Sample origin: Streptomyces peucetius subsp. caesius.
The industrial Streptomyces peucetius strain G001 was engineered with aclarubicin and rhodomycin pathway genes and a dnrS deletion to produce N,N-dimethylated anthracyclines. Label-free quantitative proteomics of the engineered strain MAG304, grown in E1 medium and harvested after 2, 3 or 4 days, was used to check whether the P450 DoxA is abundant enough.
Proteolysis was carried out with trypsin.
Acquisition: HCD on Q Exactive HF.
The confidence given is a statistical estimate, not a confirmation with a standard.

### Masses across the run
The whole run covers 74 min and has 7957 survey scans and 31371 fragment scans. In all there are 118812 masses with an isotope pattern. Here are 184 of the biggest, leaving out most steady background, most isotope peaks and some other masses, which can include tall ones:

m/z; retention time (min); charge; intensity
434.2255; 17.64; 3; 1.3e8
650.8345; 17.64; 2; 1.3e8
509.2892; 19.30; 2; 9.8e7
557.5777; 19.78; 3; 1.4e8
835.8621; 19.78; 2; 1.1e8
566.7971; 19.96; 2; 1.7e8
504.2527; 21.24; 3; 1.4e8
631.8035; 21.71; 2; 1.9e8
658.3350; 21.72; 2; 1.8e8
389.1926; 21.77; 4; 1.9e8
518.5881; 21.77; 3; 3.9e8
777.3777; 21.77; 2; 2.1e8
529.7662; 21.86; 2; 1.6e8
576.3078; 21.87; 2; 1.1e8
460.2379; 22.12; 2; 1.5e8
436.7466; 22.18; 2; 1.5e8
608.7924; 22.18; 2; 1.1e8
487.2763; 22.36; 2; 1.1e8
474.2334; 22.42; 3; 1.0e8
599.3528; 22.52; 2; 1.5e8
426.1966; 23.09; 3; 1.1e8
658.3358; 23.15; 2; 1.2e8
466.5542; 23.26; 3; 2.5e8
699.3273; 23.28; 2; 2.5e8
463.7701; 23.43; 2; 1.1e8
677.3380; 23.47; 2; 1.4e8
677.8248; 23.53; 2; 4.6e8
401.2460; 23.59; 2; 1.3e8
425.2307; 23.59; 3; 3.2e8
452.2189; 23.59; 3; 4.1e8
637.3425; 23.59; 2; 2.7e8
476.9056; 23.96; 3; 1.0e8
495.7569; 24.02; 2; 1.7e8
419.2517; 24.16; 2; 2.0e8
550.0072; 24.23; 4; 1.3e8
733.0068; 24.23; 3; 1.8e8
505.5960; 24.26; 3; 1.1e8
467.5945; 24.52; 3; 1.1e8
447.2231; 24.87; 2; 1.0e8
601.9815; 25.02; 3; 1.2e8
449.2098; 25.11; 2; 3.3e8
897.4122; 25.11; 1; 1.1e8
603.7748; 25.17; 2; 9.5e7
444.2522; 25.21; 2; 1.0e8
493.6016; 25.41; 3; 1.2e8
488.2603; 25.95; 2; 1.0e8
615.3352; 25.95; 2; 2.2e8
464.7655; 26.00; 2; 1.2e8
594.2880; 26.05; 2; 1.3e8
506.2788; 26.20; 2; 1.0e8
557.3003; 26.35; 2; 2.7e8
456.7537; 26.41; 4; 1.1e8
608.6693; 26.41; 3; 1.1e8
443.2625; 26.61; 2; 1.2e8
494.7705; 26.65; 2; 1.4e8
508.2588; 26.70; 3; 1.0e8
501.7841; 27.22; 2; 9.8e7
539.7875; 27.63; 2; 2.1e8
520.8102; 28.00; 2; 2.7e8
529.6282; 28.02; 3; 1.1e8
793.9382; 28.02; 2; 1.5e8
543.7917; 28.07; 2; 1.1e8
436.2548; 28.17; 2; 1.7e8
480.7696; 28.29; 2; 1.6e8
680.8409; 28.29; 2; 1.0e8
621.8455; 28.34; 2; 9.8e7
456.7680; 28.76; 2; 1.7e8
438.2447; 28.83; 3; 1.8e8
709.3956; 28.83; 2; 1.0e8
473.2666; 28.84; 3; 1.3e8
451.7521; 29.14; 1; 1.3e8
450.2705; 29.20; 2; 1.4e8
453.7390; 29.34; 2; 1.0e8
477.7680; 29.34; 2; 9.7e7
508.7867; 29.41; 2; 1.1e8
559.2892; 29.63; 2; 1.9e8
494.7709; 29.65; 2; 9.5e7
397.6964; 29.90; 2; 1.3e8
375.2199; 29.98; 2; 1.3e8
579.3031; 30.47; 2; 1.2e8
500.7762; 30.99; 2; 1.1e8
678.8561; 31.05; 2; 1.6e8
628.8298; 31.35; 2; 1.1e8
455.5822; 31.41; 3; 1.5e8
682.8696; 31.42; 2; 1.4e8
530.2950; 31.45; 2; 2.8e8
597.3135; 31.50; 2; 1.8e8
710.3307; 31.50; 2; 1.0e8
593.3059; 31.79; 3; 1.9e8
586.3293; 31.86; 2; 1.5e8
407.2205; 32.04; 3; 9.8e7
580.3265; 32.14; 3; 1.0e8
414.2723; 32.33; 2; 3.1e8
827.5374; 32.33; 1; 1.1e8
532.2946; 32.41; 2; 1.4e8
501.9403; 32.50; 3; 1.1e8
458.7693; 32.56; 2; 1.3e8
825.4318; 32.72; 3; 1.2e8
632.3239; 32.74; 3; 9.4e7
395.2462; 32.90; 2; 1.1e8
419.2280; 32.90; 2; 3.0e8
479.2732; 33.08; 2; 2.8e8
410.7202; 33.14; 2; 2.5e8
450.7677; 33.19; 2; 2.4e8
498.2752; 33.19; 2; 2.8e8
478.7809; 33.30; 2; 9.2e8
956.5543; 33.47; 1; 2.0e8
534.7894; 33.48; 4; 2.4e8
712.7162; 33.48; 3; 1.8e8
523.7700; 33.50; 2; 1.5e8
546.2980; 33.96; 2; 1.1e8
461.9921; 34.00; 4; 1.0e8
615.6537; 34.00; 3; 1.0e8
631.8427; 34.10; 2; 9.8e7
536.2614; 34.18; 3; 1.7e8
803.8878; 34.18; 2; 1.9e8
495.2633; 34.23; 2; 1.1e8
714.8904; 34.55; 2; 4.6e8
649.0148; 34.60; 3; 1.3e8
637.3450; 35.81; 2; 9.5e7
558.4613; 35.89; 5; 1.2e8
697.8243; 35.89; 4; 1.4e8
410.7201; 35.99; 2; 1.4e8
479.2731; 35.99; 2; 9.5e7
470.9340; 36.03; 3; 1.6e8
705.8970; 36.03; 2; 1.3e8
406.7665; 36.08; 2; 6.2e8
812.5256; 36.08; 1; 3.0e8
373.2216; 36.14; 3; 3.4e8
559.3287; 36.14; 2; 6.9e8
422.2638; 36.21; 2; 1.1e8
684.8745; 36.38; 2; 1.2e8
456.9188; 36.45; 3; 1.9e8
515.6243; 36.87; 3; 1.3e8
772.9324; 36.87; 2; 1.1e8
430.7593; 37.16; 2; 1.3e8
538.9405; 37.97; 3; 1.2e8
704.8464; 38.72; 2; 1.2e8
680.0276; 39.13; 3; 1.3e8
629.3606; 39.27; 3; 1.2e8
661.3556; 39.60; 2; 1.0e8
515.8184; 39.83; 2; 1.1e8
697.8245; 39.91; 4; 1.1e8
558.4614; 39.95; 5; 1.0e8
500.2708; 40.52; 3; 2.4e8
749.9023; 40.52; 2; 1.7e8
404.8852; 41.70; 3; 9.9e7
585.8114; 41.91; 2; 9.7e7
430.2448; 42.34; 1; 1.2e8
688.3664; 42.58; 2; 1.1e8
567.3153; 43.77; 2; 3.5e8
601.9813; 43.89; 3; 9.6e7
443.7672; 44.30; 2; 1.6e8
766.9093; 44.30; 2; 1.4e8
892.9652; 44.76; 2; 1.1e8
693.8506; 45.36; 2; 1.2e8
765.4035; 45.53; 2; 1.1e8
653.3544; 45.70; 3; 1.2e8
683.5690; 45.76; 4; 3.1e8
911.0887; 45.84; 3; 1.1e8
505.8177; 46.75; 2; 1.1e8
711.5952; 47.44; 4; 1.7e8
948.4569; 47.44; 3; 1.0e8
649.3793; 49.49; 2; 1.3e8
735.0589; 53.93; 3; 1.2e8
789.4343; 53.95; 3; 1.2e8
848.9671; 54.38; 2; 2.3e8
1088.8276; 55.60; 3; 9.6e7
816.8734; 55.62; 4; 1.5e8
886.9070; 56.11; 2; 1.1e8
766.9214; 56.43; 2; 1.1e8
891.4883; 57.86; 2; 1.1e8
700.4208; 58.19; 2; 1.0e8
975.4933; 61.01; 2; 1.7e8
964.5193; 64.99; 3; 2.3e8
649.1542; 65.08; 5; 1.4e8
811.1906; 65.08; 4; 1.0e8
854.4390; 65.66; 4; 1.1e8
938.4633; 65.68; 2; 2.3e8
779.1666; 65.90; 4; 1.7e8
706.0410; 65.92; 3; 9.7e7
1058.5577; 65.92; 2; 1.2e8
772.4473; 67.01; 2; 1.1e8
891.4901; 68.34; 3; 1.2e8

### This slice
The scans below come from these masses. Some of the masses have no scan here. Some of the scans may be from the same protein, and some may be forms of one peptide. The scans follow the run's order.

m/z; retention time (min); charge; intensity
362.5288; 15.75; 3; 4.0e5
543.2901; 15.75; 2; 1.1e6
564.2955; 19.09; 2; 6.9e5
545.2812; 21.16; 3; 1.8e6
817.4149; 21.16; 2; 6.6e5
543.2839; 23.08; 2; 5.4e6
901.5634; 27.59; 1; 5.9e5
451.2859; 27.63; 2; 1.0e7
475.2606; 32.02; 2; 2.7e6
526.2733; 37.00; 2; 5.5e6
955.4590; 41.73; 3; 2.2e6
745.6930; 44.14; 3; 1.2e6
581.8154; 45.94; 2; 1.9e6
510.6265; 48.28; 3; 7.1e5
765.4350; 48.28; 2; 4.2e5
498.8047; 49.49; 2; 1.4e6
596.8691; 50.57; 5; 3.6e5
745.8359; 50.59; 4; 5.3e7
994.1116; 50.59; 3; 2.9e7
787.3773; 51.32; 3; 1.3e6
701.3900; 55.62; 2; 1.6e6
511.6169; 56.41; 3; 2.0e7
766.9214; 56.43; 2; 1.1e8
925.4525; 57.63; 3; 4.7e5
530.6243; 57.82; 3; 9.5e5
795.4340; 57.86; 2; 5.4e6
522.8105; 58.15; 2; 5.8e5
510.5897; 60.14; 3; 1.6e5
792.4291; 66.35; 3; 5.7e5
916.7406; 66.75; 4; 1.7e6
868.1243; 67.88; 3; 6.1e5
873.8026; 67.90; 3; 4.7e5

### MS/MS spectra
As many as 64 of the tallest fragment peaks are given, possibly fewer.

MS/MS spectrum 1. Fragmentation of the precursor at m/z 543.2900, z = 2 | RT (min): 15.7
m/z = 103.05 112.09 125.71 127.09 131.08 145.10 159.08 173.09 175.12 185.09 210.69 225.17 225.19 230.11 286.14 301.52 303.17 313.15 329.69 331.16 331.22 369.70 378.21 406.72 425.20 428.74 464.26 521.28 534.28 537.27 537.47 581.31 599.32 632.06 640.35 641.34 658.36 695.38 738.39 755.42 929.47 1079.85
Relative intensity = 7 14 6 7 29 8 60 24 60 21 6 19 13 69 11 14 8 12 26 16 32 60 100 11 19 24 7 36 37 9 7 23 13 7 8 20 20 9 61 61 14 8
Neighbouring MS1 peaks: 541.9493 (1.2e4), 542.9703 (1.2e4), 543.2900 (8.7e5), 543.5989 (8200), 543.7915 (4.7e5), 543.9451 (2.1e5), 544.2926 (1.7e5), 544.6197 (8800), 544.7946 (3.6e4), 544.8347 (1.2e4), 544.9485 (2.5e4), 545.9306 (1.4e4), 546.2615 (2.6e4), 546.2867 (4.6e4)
Suggested sequence: SAATPPTERR (99%)
Labelled peaks: immonium R-NH3 at 112.09 | a2 at 131.08 | int. AT-CO at 145.10 | b2 at 159.08 | int. AT at 173.09 | y1 at 175.12 | b3 at 230.11 | a4 at 303.17 | b4-H2O at 313.15 | y5++ at 329.69 | b4 at 331.16 | y2 at 331.22 | y6-NH3++ at 369.70 | y6++ at 378.21 | int. PPTE at 425.20 | y7++ at 428.74 | y8++ at 464.26 | precursor-H2O++ at 534.28 | int. PPTER at 581.31 | y5-H2O at 640.35 | y5-NH3 at 641.34 | y5 at 658.36 | y6-NH3 at 738.39 | y6 at 755.42

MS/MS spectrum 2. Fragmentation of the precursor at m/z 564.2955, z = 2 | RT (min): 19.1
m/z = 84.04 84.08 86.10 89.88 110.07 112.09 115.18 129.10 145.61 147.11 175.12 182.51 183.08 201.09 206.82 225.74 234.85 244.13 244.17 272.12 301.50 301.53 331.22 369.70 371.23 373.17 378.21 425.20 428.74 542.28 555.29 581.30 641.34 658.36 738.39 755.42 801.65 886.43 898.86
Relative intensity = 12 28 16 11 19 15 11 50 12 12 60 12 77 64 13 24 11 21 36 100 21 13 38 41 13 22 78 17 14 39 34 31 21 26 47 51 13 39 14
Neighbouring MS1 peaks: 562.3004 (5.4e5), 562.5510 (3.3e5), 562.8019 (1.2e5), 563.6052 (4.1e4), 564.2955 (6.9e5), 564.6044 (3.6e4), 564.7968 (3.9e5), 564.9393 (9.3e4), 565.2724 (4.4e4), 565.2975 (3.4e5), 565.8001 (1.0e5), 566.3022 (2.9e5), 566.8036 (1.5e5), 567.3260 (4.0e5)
Relative to scan 1, the neutral mass is about 42.01 Da heavier. Recurring here: scan 1's y1, y2, y5, y6, y6++ and y7++. Moved by the same mass: scan 1's b2 to 201.09, b3 to 272.12, b4 to 373.17.
Suggested sequence: [+42.0106]-SAATPPTERR (99%)
Labelled peaks: immonium E-H2O at 84.04 | immonium R-NH3 at 112.09 | y1 at 175.12 | b2-H2O at 183.08 | b2 at 201.09 | a3 at 244.13 | b3 at 272.12 | y2 at 331.22 | y6-NH3++ at 369.70 | b4 at 373.17 | y6++ at 378.21 | int. PPTE at 425.20 | y7++ at 428.74 | precursor-H2O++ at 555.29 | int. PPTER at 581.30 | y5-NH3 at 641.34 | y5 at 658.36 | y6-NH3 at 738.39 | y6 at 755.42

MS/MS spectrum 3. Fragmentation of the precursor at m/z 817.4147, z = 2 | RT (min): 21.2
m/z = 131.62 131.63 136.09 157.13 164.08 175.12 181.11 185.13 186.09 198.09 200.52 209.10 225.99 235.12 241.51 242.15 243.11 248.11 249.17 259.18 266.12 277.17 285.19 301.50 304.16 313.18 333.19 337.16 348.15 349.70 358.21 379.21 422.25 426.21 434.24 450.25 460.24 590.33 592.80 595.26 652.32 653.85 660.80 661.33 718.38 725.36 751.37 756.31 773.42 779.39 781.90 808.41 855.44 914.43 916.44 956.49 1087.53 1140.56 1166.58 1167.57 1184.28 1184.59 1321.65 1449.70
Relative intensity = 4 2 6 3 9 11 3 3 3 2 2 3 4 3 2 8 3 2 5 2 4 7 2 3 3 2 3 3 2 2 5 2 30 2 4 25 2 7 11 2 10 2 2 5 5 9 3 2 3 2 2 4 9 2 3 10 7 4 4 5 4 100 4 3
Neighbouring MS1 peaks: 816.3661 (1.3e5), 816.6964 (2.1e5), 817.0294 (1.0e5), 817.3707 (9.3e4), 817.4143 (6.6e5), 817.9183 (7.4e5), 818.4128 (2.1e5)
Suggested sequence: ALGAHPMTHQGVTGTR (99%)
Labelled peaks: a2 at 157.13 | y1 at 175.12 | int. AH-CO at 181.11 | b2 at 185.13 | int. QG at 186.09 | int. AH at 209.10 | int. HP at 235.12 | b3 at 242.15 | int. HQ at 266.12 | a4 at 285.19 | b4 at 313.18 | y3 at 333.19 | int. LGAH at 379.21 | a5 at 422.25 | y4 at 434.24 | b5 at 450.25 | y6 at 590.33 | y11++ at 592.80 | y12-H2O++ at 652.32 | y12++ at 661.33 | y7 at 718.38 | y14++ at 725.36 | b8 at 779.39 | y15++ at 781.90 | precursor-H2O++ at 808.41 | y8 at 855.44 | b9 at 916.44 | y9 at 956.49 | y10 at 1087.53 | y11-H2O at 1166.58 | y11-NH3 at 1167.57 | y11 at 1184.59 | y12 at 1321.65 | y14 at 1449.70

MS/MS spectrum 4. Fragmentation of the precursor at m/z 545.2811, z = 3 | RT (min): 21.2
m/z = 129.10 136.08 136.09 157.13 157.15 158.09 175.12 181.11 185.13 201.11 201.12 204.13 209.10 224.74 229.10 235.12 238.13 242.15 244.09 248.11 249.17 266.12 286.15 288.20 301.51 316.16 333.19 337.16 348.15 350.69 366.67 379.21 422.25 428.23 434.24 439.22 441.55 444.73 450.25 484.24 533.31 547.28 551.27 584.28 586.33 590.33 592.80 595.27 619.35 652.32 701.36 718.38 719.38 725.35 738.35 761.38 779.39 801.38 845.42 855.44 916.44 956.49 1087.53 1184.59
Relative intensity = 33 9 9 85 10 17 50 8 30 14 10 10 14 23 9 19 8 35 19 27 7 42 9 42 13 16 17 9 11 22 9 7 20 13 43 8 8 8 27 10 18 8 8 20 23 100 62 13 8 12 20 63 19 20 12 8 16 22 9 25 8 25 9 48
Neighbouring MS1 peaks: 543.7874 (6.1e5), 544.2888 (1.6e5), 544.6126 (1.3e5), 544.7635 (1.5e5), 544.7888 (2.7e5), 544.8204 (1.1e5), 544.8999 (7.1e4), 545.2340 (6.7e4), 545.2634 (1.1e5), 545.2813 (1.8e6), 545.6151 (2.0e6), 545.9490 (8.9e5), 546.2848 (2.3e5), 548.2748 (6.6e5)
The same neutral mass as scan 3, at another charge and at about the same time. Recurring here: that scan's y6, y7, y8, y9, y10, y11, y11++ and y14++.
Suggested sequence: ALGAHPMTHQGVTGTR (99%)
Labelled peaks: a2 at 157.13 | y1-NH3 at 158.09 | y1 at 175.12 | int. AH-CO at 181.11 | b2 at 185.13 | int. PM-CO at 201.11 | int. VT at 201.12 | int. AH at 209.10 | int. PM at 229.10 | int. HP at 235.12 | int. HQ-CO at 238.13 | b3 at 242.15 | int. HQ at 266.12 | y3-NH3 at 316.16 | y3 at 333.19 | y7-H2O++ at 350.69 | a5 at 422.25 | y8++ at 428.23 | y4 at 434.24 | b5 at 450.25 | y5 at 533.31 | b11++ at 551.27 | y11-NH3++ at 584.28 | y6 at 590.33 | y11++ at 592.80 | int. PMTHQ at 595.27 | y12-H2O++ at 652.32 | y7-NH3 at 701.36 | y7 at 718.38 | y14++ at 725.35 | b8-H2O at 761.38 | b8 at 779.39 | y8 at 855.44 | b9 at 916.44 | y9 at 956.49 | y10 at 1087.53 | y11 at 1184.59

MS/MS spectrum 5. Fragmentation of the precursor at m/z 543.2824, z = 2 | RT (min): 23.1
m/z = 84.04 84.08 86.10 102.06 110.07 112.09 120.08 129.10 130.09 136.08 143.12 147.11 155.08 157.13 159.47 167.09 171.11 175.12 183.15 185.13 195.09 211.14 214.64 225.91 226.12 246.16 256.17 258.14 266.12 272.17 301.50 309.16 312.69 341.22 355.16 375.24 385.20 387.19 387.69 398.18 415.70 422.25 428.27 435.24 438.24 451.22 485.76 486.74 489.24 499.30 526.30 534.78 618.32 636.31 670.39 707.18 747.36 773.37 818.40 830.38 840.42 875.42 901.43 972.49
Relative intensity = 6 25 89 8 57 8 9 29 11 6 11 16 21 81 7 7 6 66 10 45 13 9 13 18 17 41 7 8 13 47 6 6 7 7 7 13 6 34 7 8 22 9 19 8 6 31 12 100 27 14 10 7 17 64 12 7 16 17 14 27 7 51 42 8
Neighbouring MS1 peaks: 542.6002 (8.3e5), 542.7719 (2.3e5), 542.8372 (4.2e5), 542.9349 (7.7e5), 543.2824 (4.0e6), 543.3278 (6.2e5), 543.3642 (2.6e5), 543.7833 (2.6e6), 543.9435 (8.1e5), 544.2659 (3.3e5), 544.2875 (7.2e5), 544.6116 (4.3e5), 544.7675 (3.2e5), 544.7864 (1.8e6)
Suggested sequence: ALAGHFNEAR (80%)
Labelled peaks: immonium E-H2O at 84.04 | immonium L/I at 86.10 | immonium E at 102.06 | immonium H at 110.07 | immonium R-NH3 at 112.09 | immonium F at 120.08 | a2 at 157.13 | int. GH-CO at 167.09 | y1 at 175.12 | b2 at 185.13 | int. GH at 195.09 | y2 at 246.16 | b3 at 256.17 | int. AGH at 266.12 | y6++ at 387.19 | y7++ at 415.70 | y8++ at 451.22 | y4 at 489.24 | y5 at 636.31 | y6 at 773.37 | y7 at 830.38 | y8 at 901.43

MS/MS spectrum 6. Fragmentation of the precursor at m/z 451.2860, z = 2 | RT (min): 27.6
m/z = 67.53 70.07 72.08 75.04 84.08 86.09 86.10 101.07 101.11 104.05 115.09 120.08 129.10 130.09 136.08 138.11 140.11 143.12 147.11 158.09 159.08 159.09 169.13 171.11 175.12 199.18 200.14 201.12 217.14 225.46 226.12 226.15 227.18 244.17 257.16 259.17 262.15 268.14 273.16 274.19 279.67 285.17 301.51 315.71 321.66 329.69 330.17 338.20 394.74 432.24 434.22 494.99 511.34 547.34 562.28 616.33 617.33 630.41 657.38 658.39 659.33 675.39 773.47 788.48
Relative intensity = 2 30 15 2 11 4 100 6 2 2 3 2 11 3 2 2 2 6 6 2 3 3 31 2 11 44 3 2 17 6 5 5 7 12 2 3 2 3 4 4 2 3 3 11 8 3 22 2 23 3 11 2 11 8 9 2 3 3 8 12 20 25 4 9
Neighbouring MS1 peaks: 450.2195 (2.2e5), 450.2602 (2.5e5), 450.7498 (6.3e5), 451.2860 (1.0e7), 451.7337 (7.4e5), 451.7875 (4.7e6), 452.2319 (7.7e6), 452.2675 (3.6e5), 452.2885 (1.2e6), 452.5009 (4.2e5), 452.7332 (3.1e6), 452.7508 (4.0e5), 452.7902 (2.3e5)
Suggested sequence: LLQRFPK (99%)
Labelled peaks: immonium P at 70.07 | immonium K-NH3 at 84.08 | immonium L/I at 86.10 | immonium Q at 101.07 | immonium K at 101.11 | immonium F at 120.08 | y1-H2O at 129.10 | y1-NH3 at 130.09 | y1 at 147.11 | a2 at 199.18 | y2-H2O at 226.15 | b2 at 227.18 | y2 at 244.17 | int. QR at 285.17 | y5-NH3++ at 329.69 | y5++ at 338.20 | y6++ at 394.74 | int. QRF at 432.24 | b4 at 511.34 | y4 at 547.34 | y5 at 675.39 | y6 at 788.48

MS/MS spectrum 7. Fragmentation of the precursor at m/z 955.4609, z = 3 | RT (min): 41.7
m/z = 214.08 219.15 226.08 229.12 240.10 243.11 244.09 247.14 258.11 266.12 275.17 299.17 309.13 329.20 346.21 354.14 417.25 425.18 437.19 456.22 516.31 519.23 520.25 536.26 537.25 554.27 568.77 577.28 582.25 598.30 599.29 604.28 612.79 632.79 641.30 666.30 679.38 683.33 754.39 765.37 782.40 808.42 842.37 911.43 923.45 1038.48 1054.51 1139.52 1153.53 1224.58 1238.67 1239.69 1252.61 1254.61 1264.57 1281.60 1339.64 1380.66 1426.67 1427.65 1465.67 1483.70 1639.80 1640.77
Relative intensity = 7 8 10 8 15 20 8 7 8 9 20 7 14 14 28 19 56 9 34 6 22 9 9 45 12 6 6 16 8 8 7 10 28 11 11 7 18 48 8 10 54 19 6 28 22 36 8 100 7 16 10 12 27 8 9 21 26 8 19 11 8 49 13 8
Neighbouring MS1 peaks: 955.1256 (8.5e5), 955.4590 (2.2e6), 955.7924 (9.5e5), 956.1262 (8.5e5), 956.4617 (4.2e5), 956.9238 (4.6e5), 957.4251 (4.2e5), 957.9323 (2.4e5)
Suggested sequence: NGHQVFVEQNAGVGSSITDDEYVAAGAK as its M+1 isotope (99%)
Labelled peaks: int. VF-CO at 219.15 | int. VE at 229.12 | int. EQ-H2O at 240.10 | int. QN at 243.11 | int. VF at 247.14 | int. EQ at 258.11 | int. HQ at 266.12 | y3 at 275.17 | int. VAAG at 299.17 | b3 at 309.13 | y4 at 346.21 | y5 at 417.25 | b4 at 437.19 | b8++ at 456.22 | y6 at 516.31 | b5-NH3 at 519.23 | b9++ at 520.25 | b5 at 536.26 | b10-NH3++ at 568.77 | b10++ at 577.28 | b11-NH3++ at 604.28 | b11++ at 612.79 | b12-NH3++ at 632.79 | b12++ at 641.30 | b6-NH3 at 666.30 | y7 at 679.38 | b6 at 683.33 | b7-NH3 at 765.37 | b7 at 782.40 | y8 at 808.42 | b8 at 911.43 | y9 at 923.45 | y10 at 1038.48 | y11 at 1139.52 | b10 at 1153.53 | b11 at 1224.58 | y12 at 1252.61 | b12-NH3 at 1264.57 | b12 at 1281.60 | y13 at 1339.64 | b13 at 1380.66 | y14 at 1426.67 | y15-H2O at 1465.67 | y15 at 1483.70 | y17 at 1639.80

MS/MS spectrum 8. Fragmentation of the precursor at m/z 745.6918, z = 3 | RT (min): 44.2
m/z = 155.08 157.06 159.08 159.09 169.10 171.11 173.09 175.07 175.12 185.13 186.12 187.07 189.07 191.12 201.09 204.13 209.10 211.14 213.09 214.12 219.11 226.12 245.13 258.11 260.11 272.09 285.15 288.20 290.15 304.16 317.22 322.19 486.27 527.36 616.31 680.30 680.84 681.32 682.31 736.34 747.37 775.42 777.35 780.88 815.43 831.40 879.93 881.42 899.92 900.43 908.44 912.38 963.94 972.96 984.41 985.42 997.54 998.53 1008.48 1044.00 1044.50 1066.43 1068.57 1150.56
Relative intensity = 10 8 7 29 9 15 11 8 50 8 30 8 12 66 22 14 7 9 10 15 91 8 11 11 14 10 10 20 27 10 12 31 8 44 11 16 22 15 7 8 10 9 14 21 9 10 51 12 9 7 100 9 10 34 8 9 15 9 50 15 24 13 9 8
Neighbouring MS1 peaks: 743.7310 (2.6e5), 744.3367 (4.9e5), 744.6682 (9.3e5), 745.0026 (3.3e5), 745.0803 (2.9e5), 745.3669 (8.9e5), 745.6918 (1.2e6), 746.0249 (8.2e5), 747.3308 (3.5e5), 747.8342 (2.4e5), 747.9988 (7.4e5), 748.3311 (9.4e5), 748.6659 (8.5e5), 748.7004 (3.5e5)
Suggested sequence: FAAEGPTAEEMERAQAQLER as its M+1 isotope (99%)
Labelled peaks: int. GP at 155.08 | int. EG-CO at 159.08 | int. TA at 173.09 | y1 at 175.12 | int. EG at 187.07 | a2 at 191.12 | int. AE at 201.09 | b2 at 219.11 | int. AEG at 258.11 | b3 at 290.15 | y2 at 304.16 | y8++ at 486.27 | y10++ at 616.31 | y11++ at 680.84 | y13++ at 780.88 | y7 at 815.43 | y14++ at 831.40 | y15++ at 879.93 | y16-NH3++ at 899.92 | y16++ at 908.44 | y17-H2O++ at 963.94 | y17++ at 972.96 | b10-H2O at 985.42 | y18++ at 1008.48 | y19++ at 1044.00 | y19++ iso1 at 1044.50

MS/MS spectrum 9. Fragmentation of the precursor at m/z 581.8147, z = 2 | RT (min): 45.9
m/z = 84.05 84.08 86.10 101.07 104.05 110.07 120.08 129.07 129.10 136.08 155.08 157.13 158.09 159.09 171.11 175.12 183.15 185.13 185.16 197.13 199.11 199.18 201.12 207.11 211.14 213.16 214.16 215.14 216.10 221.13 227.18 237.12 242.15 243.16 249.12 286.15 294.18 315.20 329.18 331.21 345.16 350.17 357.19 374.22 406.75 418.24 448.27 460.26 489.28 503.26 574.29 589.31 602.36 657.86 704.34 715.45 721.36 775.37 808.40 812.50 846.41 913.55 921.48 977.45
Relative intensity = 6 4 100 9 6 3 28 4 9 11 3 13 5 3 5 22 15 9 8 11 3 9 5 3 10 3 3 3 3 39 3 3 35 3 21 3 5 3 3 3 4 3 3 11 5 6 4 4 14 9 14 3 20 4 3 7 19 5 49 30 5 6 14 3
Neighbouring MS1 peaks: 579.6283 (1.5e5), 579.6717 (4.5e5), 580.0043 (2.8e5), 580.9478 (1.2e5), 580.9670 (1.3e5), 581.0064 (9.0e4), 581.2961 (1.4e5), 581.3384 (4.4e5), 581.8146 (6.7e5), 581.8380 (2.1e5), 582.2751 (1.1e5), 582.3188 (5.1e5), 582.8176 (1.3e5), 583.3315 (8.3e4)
Suggested sequence: GALLSFAEAQR (99%)
Labelled peaks: immonium E-H2O at 84.05 | immonium L/I at 86.10 | a2 at 101.07 | immonium F at 120.08 | b2 at 129.07 | int. AL-CO at 157.13 | y1-NH3 at 158.09 | y1 at 175.12 | int. AL at 185.13 | int. LL-CO at 199.18 | int. LS at 201.12 | a3 at 214.16 | int. LL at 227.18 | b3 at 242.15 | y2-NH3 at 286.15 | y3-NH3 at 357.19 | y3 at 374.22 | y4 at 503.26 | y5 at 574.29 | y6-NH3 at 704.34 | y6 at 721.36 | y7 at 808.40 | y8 at 921.48

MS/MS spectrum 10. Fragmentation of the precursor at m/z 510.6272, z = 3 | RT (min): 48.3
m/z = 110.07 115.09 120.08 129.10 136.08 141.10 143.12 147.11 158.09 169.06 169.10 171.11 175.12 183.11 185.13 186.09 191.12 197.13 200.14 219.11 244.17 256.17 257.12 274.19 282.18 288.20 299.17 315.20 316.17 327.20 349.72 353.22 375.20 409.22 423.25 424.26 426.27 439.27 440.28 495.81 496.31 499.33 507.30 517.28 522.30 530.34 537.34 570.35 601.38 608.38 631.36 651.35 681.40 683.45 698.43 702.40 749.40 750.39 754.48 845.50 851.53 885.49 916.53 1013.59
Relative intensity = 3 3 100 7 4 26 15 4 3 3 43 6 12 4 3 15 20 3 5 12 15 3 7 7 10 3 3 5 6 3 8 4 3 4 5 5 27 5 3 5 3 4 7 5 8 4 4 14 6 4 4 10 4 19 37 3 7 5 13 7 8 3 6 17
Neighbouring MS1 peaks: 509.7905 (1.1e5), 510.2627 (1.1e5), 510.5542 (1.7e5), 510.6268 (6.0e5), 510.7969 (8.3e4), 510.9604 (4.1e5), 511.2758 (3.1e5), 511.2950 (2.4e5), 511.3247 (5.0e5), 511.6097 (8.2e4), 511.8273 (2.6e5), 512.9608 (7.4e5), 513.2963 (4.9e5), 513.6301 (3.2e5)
Suggested sequence: FAANLPAFPANLRK (99%)
Labelled peaks: immonium F at 120.08 | y1-H2O at 129.10 | y1 at 147.11 | a2 at 191.12 | y3-NH3++ at 200.14 | b2 at 219.11 | int. AAN at 257.12 | int. LPA at 282.18 | int. ANL at 299.17 | int. PAF at 316.17 | y6++ at 349.72 | y7++ at 423.25 | y9++ at 507.30 | b5 at 517.28 | y4 at 530.34 | y5 at 601.38 | y6-NH3 at 681.40 | y6 at 698.43 | y7 at 845.50 | y8 at 916.53 | y9 at 1013.59

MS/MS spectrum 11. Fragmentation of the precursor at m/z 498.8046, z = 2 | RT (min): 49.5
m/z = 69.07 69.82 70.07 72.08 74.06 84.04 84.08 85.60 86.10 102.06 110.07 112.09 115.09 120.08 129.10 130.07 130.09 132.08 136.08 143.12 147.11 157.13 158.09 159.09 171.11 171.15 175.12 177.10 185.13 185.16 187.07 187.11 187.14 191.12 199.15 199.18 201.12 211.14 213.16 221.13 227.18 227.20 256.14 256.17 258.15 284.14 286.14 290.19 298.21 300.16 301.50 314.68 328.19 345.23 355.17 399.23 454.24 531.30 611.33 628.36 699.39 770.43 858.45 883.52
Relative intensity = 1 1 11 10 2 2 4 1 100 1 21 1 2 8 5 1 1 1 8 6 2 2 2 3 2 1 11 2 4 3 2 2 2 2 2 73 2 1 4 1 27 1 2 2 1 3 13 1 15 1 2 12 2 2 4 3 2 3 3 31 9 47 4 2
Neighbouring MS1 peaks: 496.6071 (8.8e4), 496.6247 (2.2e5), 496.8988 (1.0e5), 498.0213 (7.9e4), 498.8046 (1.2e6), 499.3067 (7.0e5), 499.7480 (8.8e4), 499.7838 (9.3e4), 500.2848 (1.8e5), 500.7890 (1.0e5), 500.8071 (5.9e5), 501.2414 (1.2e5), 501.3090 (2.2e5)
Suggested sequence: LIAAPWAVR (99%)
Labelled peaks: immonium P at 70.07 | immonium V at 72.08 | immonium L/I at 86.10 | immonium R-NH3 at 112.09 | int. AV-CO at 143.12 | int. IA-CO at 157.13 | y1-NH3 at 158.09 | immonium W at 159.09 | int. AV at 171.11 | y1 at 175.12 | int. IA at 185.13 | a2 at 199.18 | b2 at 227.18 | int. PW-CO at 256.14 | int. IAA at 256.17 | int. PW at 284.14 | b3 at 298.21 | y5++ at 314.68 | y3 at 345.23 | int. APW at 355.17 | int. PWAV at 454.24 | y4 at 531.30 | y5-NH3 at 611.33 | y5 at 628.36 | y6 at 699.39 | y7 at 770.43 | y8 at 883.52

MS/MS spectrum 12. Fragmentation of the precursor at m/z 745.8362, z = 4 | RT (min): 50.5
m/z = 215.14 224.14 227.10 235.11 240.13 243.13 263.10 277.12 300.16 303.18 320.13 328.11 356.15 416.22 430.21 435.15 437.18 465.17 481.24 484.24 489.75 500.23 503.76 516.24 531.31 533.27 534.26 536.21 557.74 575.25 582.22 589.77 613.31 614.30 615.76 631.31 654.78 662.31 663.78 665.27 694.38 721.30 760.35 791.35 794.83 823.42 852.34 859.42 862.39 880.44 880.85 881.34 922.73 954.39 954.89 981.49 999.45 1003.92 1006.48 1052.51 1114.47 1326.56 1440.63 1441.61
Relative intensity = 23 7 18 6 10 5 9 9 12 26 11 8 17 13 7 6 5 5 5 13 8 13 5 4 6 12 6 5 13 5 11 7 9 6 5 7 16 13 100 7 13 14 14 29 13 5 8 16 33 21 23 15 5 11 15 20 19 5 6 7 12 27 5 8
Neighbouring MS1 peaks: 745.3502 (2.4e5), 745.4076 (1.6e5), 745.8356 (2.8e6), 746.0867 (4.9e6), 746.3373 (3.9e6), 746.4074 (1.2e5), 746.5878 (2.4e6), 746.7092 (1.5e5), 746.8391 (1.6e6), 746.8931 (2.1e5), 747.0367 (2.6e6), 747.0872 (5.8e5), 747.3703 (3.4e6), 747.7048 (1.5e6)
Suggested sequence: LTPEEKFEVFGDFDPDDHAEETEQR (99%)
Labelled peaks: b2 at 215.14 | int. PE at 227.10 | int. DF-CO at 235.11 | int. DF at 263.10 | int. FE at 277.12 | y2 at 303.18 | int. FGD at 320.13 | int. DPD at 328.11 | int. PEE at 356.15 | int. GDFD at 435.15 | int. PDDH at 465.17 | int. PEEK at 484.24 | y8++ at 500.23 | y4-NH3 at 516.24 | y4 at 533.27 | int. PDDHA at 536.21 | y9++ at 557.74 | int. PEEKF at 631.31 | y11-H2O++ at 654.78 | y5 at 662.31 | y11++ at 663.78 | y12++ at 721.30 | int. PEEKFE at 760.35 | y6 at 791.35 | y13++ at 794.83 | y14++ at 852.34 | y7 at 862.39 | y15++ at 880.85 | y23+++ at 922.73 | y16++ at 954.39 | y16++ iso1 at 954.89 | y8 at 999.45 | y17++ at 1003.92 | y9 at 1114.47 | y11 at 1326.56

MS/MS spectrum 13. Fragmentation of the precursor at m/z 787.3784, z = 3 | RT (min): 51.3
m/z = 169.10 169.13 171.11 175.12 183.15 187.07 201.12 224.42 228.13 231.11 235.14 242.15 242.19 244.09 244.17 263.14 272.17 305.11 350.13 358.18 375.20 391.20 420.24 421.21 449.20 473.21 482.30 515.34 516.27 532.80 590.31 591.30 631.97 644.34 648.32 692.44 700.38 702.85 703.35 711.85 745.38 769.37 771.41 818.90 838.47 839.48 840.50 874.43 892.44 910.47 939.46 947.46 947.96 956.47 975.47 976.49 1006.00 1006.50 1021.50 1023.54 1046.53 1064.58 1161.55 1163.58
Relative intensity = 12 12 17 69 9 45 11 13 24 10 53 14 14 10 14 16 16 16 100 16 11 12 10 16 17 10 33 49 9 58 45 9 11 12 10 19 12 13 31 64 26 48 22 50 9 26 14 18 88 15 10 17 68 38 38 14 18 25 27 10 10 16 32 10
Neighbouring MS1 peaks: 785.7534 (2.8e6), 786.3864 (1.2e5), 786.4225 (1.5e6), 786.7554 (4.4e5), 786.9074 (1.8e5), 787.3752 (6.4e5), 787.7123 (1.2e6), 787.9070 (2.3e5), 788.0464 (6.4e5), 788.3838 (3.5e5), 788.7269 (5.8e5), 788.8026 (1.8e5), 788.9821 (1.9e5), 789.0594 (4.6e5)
Suggested sequence: GEYVQFVDQDDYLASDALRR (99%)
Labelled peaks: y1 at 175.12 | b2 at 187.07 | int. VQ at 228.13 | int. YV-CO at 235.14 | int. DQ at 244.09 | int. YV at 263.14 | b3 at 350.13 | int. VQF at 375.20 | int. YVQ at 391.20 | a4 at 421.21 | b4 at 449.20 | y4 at 515.34 | y9++ at 532.80 | y10++ at 590.31 | y6-NH3 at 700.38 | y12-H2O++ at 702.85 | y12-NH3++ at 703.35 | y12++ at 711.85 | y13++ at 769.37 | y7-NH3 at 771.41 | y14++ at 818.90 | y15++ at 892.44 | y16-H2O++ at 947.46 | y16-NH3++ at 947.96 | y16++ at 956.47 | y17++ at 1006.00 | y17++ iso1 at 1006.50 | y9 at 1064.58

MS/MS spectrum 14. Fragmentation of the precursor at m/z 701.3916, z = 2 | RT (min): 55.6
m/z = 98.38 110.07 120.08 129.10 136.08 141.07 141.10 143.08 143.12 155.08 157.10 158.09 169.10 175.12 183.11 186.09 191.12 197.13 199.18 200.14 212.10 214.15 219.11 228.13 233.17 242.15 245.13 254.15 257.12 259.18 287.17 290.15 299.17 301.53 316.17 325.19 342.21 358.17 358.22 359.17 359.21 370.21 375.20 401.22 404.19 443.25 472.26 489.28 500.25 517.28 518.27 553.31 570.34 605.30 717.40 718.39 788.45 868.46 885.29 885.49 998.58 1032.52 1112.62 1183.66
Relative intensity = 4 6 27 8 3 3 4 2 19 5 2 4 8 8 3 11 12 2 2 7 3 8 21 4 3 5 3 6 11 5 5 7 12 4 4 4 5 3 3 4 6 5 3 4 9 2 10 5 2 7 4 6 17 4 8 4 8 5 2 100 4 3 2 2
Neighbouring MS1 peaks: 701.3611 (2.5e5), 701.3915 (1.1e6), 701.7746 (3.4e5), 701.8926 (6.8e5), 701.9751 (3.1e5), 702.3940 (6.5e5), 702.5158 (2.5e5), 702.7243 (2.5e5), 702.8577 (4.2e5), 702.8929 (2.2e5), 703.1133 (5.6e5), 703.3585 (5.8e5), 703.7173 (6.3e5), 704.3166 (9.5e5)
Against scan 10, this peptide measures about 128.09 Da lighter. Recurring here: that scan's b2 and b5. Moved by the same mass, divided by the ion's charge: that scan's y6 to 570.34 (y5 here), y7 to 717.40 (y6 here), y7++ to 359.21 (y6++ here), y8 to 788.45 (y7 here), y9 to 885.49 (y8 here).
Suggested sequence: FAANLPAFPANLR (90%)
Labelled peaks: immonium F at 120.08 | int. PA-CO at 141.10 | int. AA at 143.08 | y1-NH3 at 158.09 | int. PA at 169.10 | y1 at 175.12 | int. AN at 186.09 | a2 at 191.12 | int. NL-CO at 200.14 | b2 at 219.11 | int. NL at 228.13 | int. FP at 245.13 | int. AAN at 257.12 | b3 at 290.15 | int. ANL at 299.17 | int. PAF at 316.17 | int. NLP at 325.19 | y6++ at 359.21 | int. AANL at 370.21 | b4 at 404.19 | y8++ at 443.25 | a5 at 489.28 | b5-NH3 at 500.25 | b5 at 517.28 | y5-NH3 at 553.31 | y5 at 570.34 | y6 at 717.40 | y7 at 788.45 | y8-NH3 at 868.46 | y8 at 885.49 | y9 at 998.58 | y10 at 1112.62 | y11 at 1183.66

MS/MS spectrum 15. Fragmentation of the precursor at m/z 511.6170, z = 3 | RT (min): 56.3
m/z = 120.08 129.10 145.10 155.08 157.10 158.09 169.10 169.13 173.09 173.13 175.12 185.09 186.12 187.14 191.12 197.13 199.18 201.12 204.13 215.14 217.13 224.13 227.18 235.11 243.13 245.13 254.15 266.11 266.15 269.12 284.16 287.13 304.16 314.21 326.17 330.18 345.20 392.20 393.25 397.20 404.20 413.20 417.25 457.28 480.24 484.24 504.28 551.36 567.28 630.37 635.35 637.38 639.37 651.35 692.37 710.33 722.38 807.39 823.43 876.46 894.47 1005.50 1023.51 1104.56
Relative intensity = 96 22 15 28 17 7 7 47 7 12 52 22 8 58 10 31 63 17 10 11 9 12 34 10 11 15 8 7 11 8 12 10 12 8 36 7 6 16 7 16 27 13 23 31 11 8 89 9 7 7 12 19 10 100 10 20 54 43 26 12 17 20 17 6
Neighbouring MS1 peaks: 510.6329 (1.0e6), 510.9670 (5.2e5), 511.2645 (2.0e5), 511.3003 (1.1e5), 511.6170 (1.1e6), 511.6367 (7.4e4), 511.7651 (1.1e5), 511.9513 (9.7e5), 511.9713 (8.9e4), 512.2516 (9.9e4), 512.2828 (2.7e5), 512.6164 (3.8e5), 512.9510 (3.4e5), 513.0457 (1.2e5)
Suggested sequence: ILSPVEATAFSLER (99%)
Labelled peaks: immonium F at 120.08 | int. AT-CO at 145.10 | int. AT-H2O at 155.08 | int. SP-CO at 157.10 | y1-NH3 at 158.09 | int. PV-CO at 169.13 | int. AT at 173.09 | int. LS-CO at 173.13 | y1 at 175.12 | int. SP at 185.09 | int. PV at 197.13 | a2 at 199.18 | int. LS at 201.12 | int. LE-CO at 215.14 | b2 at 227.18 | int. FS at 235.11 | int. LE at 243.13 | int. SPV-H2O at 266.15 | int. SPV at 284.16 | y2-NH3 at 287.13 | y2 at 304.16 | b3 at 314.21 | y5++ at 326.17 | b4-H2O at 393.25 | int. SPVE at 413.20 | y3 at 417.25 | y4 at 504.28 | b6 at 639.37 | y5 at 651.35 | y6 at 722.38 | y7 at 823.43 | y8-H2O at 876.46 | y8 at 894.47 | y9-H2O at 1005.50 | y9 at 1023.51 | y10-H2O at 1104.56

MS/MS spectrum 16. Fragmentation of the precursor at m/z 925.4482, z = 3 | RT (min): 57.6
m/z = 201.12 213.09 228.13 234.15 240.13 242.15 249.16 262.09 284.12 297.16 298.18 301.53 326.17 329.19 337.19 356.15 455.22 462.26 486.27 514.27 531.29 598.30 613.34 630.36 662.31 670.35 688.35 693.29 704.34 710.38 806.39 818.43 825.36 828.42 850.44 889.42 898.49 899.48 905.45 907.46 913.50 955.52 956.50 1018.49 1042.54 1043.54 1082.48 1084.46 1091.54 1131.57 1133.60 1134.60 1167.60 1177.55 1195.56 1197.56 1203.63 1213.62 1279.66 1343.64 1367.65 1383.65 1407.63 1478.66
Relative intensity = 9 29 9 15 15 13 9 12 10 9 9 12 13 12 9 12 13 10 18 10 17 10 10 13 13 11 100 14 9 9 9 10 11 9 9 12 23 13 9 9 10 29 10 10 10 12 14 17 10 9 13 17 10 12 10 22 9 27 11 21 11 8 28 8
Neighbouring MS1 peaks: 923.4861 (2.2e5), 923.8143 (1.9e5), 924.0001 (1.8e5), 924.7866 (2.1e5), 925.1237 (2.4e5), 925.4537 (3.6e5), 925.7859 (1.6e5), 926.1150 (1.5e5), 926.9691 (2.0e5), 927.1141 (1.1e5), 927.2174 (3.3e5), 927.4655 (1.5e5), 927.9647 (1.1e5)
Suggested sequence: YLDPHNSEQLVAPDIEQYWM[+15.9949]GPR (90%)
Labelled peaks: a2 at 249.16 | y3 at 329.19 | y5 at 662.31 | y6 at 825.36 | y8 at 1082.48 | b9 at 1084.46 | y9-H2O at 1177.55 | y9 at 1195.56 | b10 at 1197.56 | y11-CH4SO at 1343.64 | b12 at 1367.65 | y11 at 1407.63 | y12 at 1478.66

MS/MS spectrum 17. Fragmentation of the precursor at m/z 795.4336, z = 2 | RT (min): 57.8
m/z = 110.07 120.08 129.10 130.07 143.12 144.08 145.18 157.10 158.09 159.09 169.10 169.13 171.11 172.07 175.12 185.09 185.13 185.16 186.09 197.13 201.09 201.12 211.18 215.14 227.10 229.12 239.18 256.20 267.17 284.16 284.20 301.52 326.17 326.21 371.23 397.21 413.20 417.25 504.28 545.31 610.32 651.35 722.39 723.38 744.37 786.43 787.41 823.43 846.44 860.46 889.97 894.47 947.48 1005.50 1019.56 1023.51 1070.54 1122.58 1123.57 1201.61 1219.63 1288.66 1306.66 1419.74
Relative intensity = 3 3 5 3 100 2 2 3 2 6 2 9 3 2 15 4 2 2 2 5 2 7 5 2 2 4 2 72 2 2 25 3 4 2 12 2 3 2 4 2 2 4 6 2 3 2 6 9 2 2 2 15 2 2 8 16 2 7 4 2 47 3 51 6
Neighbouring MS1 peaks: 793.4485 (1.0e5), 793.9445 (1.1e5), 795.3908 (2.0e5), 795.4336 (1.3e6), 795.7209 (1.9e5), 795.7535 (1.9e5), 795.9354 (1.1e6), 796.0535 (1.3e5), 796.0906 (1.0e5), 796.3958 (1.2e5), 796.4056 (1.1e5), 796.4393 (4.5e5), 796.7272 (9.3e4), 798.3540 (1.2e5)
Relative to scan 15, this peptide measures about 57.02 Da heavier. Recurring here: scan 15's y1, y3, y4, y5, y6, y7, y8 and y9. Shifted by that mass: scan 15's b2 to 284.20, b3 to 371.23.
Suggested sequence: [+57.0215]-ILSPVEATAFSLER (85%)
Labelled peaks: immonium F at 120.08 | a1 at 143.12 | int. SP-CO at 157.10 | y1-NH3 at 158.09 | int. PV-CO at 169.13 | b1 at 171.11 | y1 at 175.12 | int. SP at 185.09 | int. PV at 197.13 | int. EA at 201.09 | int. LS at 201.12 | int. VE at 229.12 | a2 at 256.20 | int. SPV at 284.16 | b2 at 284.20 | int. PVE at 326.17 | b3 at 371.23 | int. PVEA at 397.21 | int. SPVE at 413.20 | y3 at 417.25 | y4 at 504.28 | y11++ at 610.32 | y5 at 651.35 | y6 at 722.39 | precursor-H2O++ at 786.43 | y7 at 823.43 | y8 at 894.47 | y9-H2O at 1005.50 | y9 at 1023.51 | y10 at 1122.58 | y11 at 1219.63 | y12-H2O at 1288.66 | y12 at 1306.66 | y13 at 1419.74

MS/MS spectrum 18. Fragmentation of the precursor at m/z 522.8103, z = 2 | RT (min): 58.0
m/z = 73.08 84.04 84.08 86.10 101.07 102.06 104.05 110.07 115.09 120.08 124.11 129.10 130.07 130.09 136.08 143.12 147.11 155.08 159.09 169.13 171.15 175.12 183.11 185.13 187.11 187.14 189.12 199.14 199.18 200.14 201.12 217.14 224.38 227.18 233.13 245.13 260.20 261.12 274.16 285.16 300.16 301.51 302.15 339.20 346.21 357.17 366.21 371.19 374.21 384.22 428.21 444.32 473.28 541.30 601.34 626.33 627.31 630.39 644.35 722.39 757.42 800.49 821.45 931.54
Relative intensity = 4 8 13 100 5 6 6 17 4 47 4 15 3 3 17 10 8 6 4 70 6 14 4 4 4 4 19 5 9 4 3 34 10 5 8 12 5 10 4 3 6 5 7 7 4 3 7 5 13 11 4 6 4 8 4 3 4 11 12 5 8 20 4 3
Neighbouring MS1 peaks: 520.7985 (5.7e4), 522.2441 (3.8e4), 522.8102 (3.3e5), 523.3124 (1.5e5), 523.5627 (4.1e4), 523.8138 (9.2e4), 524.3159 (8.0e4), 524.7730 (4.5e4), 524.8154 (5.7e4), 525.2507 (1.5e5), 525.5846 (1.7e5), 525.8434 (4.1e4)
Suggested sequence: LMGIADALLK (99%)
Labelled peaks: immonium K-NH3 at 84.08 | immonium L/I at 86.10 | immonium M at 104.05 | y1-H2O at 129.10 | y1-NH3 at 130.09 | y1 at 147.11 | a2 at 217.14 | b2 at 245.13 | y2 at 260.20 | a3 at 274.16 | int. IAD at 300.16 | b3 at 302.15 | int. IADA at 371.19 | y4 at 444.32 | y6 at 630.39 | y8 at 800.49 | y9 at 931.54

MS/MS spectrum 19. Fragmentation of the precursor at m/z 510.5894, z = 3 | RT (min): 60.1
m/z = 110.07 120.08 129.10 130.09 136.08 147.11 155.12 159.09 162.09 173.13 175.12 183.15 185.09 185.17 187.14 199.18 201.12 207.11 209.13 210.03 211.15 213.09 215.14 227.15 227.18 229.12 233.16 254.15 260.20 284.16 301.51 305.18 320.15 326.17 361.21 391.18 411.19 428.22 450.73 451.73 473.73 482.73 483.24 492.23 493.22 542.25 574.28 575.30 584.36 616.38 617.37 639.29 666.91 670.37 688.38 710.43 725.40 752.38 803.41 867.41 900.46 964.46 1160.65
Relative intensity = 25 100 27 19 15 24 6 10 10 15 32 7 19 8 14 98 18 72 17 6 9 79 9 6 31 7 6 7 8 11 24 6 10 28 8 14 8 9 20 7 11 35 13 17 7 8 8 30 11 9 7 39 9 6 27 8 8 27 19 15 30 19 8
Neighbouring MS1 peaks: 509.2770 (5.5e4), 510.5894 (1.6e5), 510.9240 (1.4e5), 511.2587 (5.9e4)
Suggested sequence: not identified

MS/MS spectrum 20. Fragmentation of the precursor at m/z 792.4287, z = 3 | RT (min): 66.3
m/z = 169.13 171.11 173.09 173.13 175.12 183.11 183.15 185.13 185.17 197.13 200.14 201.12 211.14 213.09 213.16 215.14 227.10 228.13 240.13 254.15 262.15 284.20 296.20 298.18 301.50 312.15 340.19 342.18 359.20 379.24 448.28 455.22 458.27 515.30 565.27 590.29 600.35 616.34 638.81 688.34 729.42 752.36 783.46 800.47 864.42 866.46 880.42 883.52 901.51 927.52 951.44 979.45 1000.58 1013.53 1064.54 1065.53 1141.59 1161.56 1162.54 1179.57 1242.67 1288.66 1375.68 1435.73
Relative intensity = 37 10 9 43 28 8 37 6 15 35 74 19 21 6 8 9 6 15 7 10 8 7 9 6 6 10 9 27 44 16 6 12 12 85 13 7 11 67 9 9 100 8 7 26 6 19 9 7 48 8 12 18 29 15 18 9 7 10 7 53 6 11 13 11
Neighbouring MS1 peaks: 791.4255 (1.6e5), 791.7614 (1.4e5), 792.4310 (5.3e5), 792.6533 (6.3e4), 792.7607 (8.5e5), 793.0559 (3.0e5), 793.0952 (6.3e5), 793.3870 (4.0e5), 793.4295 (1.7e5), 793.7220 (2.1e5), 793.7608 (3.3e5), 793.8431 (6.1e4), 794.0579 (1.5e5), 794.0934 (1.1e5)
Suggested sequence: SIGDEIHQALDPVVTALTGVPSR (99%)
Labelled peaks: int. PV-CO at 169.13 | int. IG at 171.11 | int. TA at 173.09 | a2 at 173.13 | y1 at 175.12 | b2-H2O at 183.11 | int. AL at 185.13 | int. PV at 197.13 | b2 at 201.12 | int. DP at 213.09 | int. LT at 215.14 | b3-H2O at 240.13 | int. GVP at 254.15 | y2 at 262.15 | int. PVV at 296.20 | int. DPV at 312.15 | y3-NH3 at 342.18 | y3 at 359.20 | y4 at 458.27 | y5 at 515.30 | b11++ at 590.29 | y6 at 616.34 | b12++ at 638.81 | b13++ at 688.34 | b7 at 752.36 | y8 at 800.47 | b8 at 880.42 | y9 at 901.51 | b9 at 951.44 | y10 at 1000.58 | b10 at 1064.54 | b11-H2O at 1161.56 | b11-NH3 at 1162.54 | b11 at 1179.57 | b13 at 1375.68

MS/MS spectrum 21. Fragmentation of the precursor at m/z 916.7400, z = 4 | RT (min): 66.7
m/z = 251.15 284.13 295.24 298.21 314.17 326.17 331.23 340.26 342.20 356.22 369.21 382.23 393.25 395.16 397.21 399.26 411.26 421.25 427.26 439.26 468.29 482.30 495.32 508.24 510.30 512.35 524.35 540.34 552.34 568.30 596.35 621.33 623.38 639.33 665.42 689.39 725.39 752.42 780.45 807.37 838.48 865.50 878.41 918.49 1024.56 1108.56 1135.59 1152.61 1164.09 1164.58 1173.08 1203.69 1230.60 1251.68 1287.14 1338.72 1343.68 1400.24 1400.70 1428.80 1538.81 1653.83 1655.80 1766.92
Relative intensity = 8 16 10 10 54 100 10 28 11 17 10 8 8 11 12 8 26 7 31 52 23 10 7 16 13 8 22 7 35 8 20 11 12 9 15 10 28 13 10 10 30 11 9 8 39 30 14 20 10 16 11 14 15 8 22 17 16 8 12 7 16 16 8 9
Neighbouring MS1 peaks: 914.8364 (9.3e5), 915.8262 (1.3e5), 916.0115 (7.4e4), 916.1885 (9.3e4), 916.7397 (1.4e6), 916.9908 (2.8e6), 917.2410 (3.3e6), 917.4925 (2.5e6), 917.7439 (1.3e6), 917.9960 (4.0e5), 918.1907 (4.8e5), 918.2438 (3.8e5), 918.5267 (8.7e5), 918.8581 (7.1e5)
Suggested sequence: LLIEAPDLLLLDEPTNHLDAESVQWLEQHLAK (50%); else LLLEAPDLLLLDEPTNHLDAESVQWLEQHLAK (50%)
The I/L forms fit the peaks equally well.
Labelled peaks, assuming the first: int. HL at 251.15 | int. APD at 284.13 | int. IEA at 314.17 | int. PDL at 326.17 | y3 at 331.23 | b3 at 340.26 | int. DLL at 342.20 | int. LIE at 356.22 | int. APDL at 397.21 | int. LIEA at 427.26 | int. PDLL at 439.26 | y4 at 468.29 | a5 at 512.35 | b5 at 540.34 | int. PDLLL at 552.34 | y9-NH3++ at 568.30 | y5 at 596.35 | int. PDLLLL at 665.42 | y6 at 725.39 | b7 at 752.42 | y7 at 838.48 | b8 at 865.50 | y8 at 1024.56 | y19++ at 1108.56 | y9-NH3 at 1135.59 | y9 at 1152.61 | y20-NH3++ at 1164.58 | y20++ at 1173.08 | y21++ at 1230.60 | y10 at 1251.68 | y22++ at 1287.14 | y11 at 1338.72 | y23++ at 1343.68 | y24++ at 1400.24 | y13 at 1538.81 | y14 at 1653.83 | y15 at 1766.92

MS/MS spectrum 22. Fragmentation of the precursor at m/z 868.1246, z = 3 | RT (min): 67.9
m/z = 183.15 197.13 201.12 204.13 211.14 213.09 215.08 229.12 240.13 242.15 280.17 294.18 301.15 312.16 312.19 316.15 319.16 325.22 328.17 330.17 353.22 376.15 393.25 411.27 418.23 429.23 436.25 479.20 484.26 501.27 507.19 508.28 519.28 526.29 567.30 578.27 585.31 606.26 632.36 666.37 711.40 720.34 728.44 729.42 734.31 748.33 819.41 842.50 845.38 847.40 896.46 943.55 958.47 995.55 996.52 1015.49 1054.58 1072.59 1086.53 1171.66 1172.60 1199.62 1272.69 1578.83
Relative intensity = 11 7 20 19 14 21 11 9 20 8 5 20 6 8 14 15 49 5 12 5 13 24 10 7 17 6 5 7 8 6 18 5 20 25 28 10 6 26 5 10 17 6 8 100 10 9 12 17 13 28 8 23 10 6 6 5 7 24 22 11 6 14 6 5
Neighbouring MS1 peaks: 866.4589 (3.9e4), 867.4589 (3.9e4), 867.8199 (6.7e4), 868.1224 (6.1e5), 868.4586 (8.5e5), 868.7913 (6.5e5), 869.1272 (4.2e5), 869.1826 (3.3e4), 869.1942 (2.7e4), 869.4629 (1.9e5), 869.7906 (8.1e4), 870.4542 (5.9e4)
Suggested sequence: AGLPDYMVPAALMTVETLPLTVN[+0.9840]GK (99%)
Labelled peaks: int. LP-CO at 183.15 | int. VP at 197.13 | int. TV at 201.12 | y2 at 204.13 | int. LP at 211.14 | int. PD at 213.09 | int. VE at 229.12 | int. PAA at 240.13 | b3 at 242.15 | int. TLP-H2O at 294.18 | y3-H2O at 301.15 | int. TVE-H2O at 312.16 | int. TLP at 312.19 | int. TVN[+0.9840] at 316.15 | y3 at 319.16 | int. MVP at 328.17 | int. TVE at 330.17 | int. PAAL at 353.22 | int. PDY at 376.15 | y4 at 418.23 | int. LTVN[+0.9840] at 429.23 | int. PAALM at 484.26 | y5-H2O at 501.27 | int. PDYM at 507.19 | y5 at 519.28 | int. PLTVN[+0.9840] at 526.29 | int. PAALMT at 585.31 | int. PDYMV at 606.26 | y6 at 632.36 | y7-H2O at 711.40 | a7 at 720.34 | y7 at 729.42 | b7 at 748.33 | a8 at 819.41 | y8 at 842.50 | b8 at 847.40 | y9 at 943.55 | b10 at 1015.49 | y10-H2O at 1054.58 | y10 at 1072.59 | b11 at 1086.53 | y11 at 1171.66 | y22-NH3++ at 1172.60 | b12 at 1199.62

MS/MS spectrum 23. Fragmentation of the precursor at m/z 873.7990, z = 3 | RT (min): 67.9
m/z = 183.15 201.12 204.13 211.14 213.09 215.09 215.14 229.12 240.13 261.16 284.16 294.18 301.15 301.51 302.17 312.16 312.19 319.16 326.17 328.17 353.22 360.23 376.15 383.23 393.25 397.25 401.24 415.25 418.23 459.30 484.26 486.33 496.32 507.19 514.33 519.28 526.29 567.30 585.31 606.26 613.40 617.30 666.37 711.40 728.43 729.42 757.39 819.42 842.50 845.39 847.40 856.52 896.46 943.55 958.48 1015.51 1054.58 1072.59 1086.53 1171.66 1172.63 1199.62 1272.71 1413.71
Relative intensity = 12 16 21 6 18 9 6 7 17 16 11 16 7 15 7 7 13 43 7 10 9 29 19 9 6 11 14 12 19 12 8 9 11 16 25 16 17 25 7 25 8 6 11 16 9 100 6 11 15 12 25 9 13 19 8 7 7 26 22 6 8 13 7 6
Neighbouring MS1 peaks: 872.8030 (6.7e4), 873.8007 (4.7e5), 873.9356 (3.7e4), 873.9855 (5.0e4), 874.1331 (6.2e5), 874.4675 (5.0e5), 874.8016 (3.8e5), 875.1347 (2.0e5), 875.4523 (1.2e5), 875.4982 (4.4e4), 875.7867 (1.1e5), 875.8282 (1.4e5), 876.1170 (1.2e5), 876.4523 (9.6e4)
Suggested sequence: AGLPDYMVPAALM[+15.9949]TVETLPLTVN[+0.9840]GK as its M+1 isotope (85%)
Labelled peaks: y2 at 204.13 | int. PAA at 240.13 | int. TLP-H2O at 294.18 | y3-H2O at 301.15 | int. TLP at 312.19 | y3 at 319.16 | int. LPD at 326.17 | int. MVP at 328.17 | int. PAAL at 353.22 | int. PDY at 376.15 | y4 at 418.23 | int. PDYM at 507.19 | y5 at 519.28 | int. PLTVN[+0.9840] at 526.29 | b6 at 617.30 | y7-H2O at 711.40 | y7 at 729.42 | y8 at 842.50 | b8 at 847.40 | y9 at 943.55 | y10-H2O at 1054.58 | y10 at 1072.59 | b11 at 1086.53 | y11 at 1171.66 | b12 at 1199.62 | y12 at 1272.71

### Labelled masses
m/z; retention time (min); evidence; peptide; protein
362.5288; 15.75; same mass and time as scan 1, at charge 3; SAATPPTERR; -
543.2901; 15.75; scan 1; SAATPPTERR; -
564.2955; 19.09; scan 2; [+42.0106]-SAATPPTERR; -
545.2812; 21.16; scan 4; ALGAHPMTHQGVTGTR; glgB
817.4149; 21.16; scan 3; ALGAHPMTHQGVTGTR; glgB
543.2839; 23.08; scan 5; ALAGHFNEAR (uncertain); -
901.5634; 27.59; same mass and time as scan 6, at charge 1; LLQRFPK; -
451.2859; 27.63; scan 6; LLQRFPK; -
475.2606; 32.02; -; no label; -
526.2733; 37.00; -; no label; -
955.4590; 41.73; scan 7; NGHQVFVEQNAGVGSSITDDEYVAAGAK as its M+1 isotope; -
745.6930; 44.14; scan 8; FAAEGPTAEEMERAQAQLER as its M+1 isotope; -
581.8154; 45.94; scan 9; GALLSFAEAQR; -
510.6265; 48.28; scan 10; FAANLPAFPANLRK; 3-hydroxyacyl-CoA dehydrogenase NAD-binding domain-containing protein (A0ABY6IG40)
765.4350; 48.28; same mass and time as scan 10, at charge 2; FAANLPAFPANLRK; 3-hydroxyacyl-CoA dehydrogenase NAD-binding domain-containing protein (A0ABY6IG40)
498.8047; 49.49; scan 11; LIAAPWAVR; -
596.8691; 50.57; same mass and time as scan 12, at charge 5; LTPEEKFEVFGDFDPDDHAEETEQR; -
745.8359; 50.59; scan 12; LTPEEKFEVFGDFDPDDHAEETEQR; -
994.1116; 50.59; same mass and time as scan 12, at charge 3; LTPEEKFEVFGDFDPDDHAEETEQR; -
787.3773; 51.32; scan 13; GEYVQFVDQDDYLASDALRR; -
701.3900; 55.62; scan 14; FAANLPAFPANLR; 3-hydroxyacyl-CoA dehydrogenase NAD-binding domain-containing protein (A0ABY6IG40)
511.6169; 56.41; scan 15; ILSPVEATAFSLER; -
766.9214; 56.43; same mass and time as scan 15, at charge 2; ILSPVEATAFSLER; -
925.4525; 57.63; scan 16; YLDPHNSEQLVAPDIEQYWM[+15.9949]GPR; -
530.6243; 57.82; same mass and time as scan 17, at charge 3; [+57.0215]-ILSPVEATAFSLER; -
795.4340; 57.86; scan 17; [+57.0215]-ILSPVEATAFSLER; -
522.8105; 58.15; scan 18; LMGIADALLK; 3-hydroxyacyl-CoA dehydrogenase NAD-binding domain-containing protein (A0ABY6IG40)
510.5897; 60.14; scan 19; no label; -
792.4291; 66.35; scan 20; SIGDEIHQALDPVVTALTGVPSR; -
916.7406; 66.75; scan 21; LLIEAPDLLLLDEPTNHLDAESVQWLEQHLAK (I or L uncertain); -
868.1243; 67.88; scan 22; AGLPDYMVPAALMTVETLPLTVN[+0.9840]GK; -
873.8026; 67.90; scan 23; AGLPDYMVPAALM[+15.9949]TVETLPLTVN[+0.9840]GK as its M+1 isotope; -

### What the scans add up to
- Scans 10, 14 and 18: 3 peptides of 3-hydroxyacyl-CoA dehydrogenase NAD-binding domain-containing protein (OGH68_32585, A0ABY6IG40). These scans cover residues 160-169 and 233-246 of its 724 residues.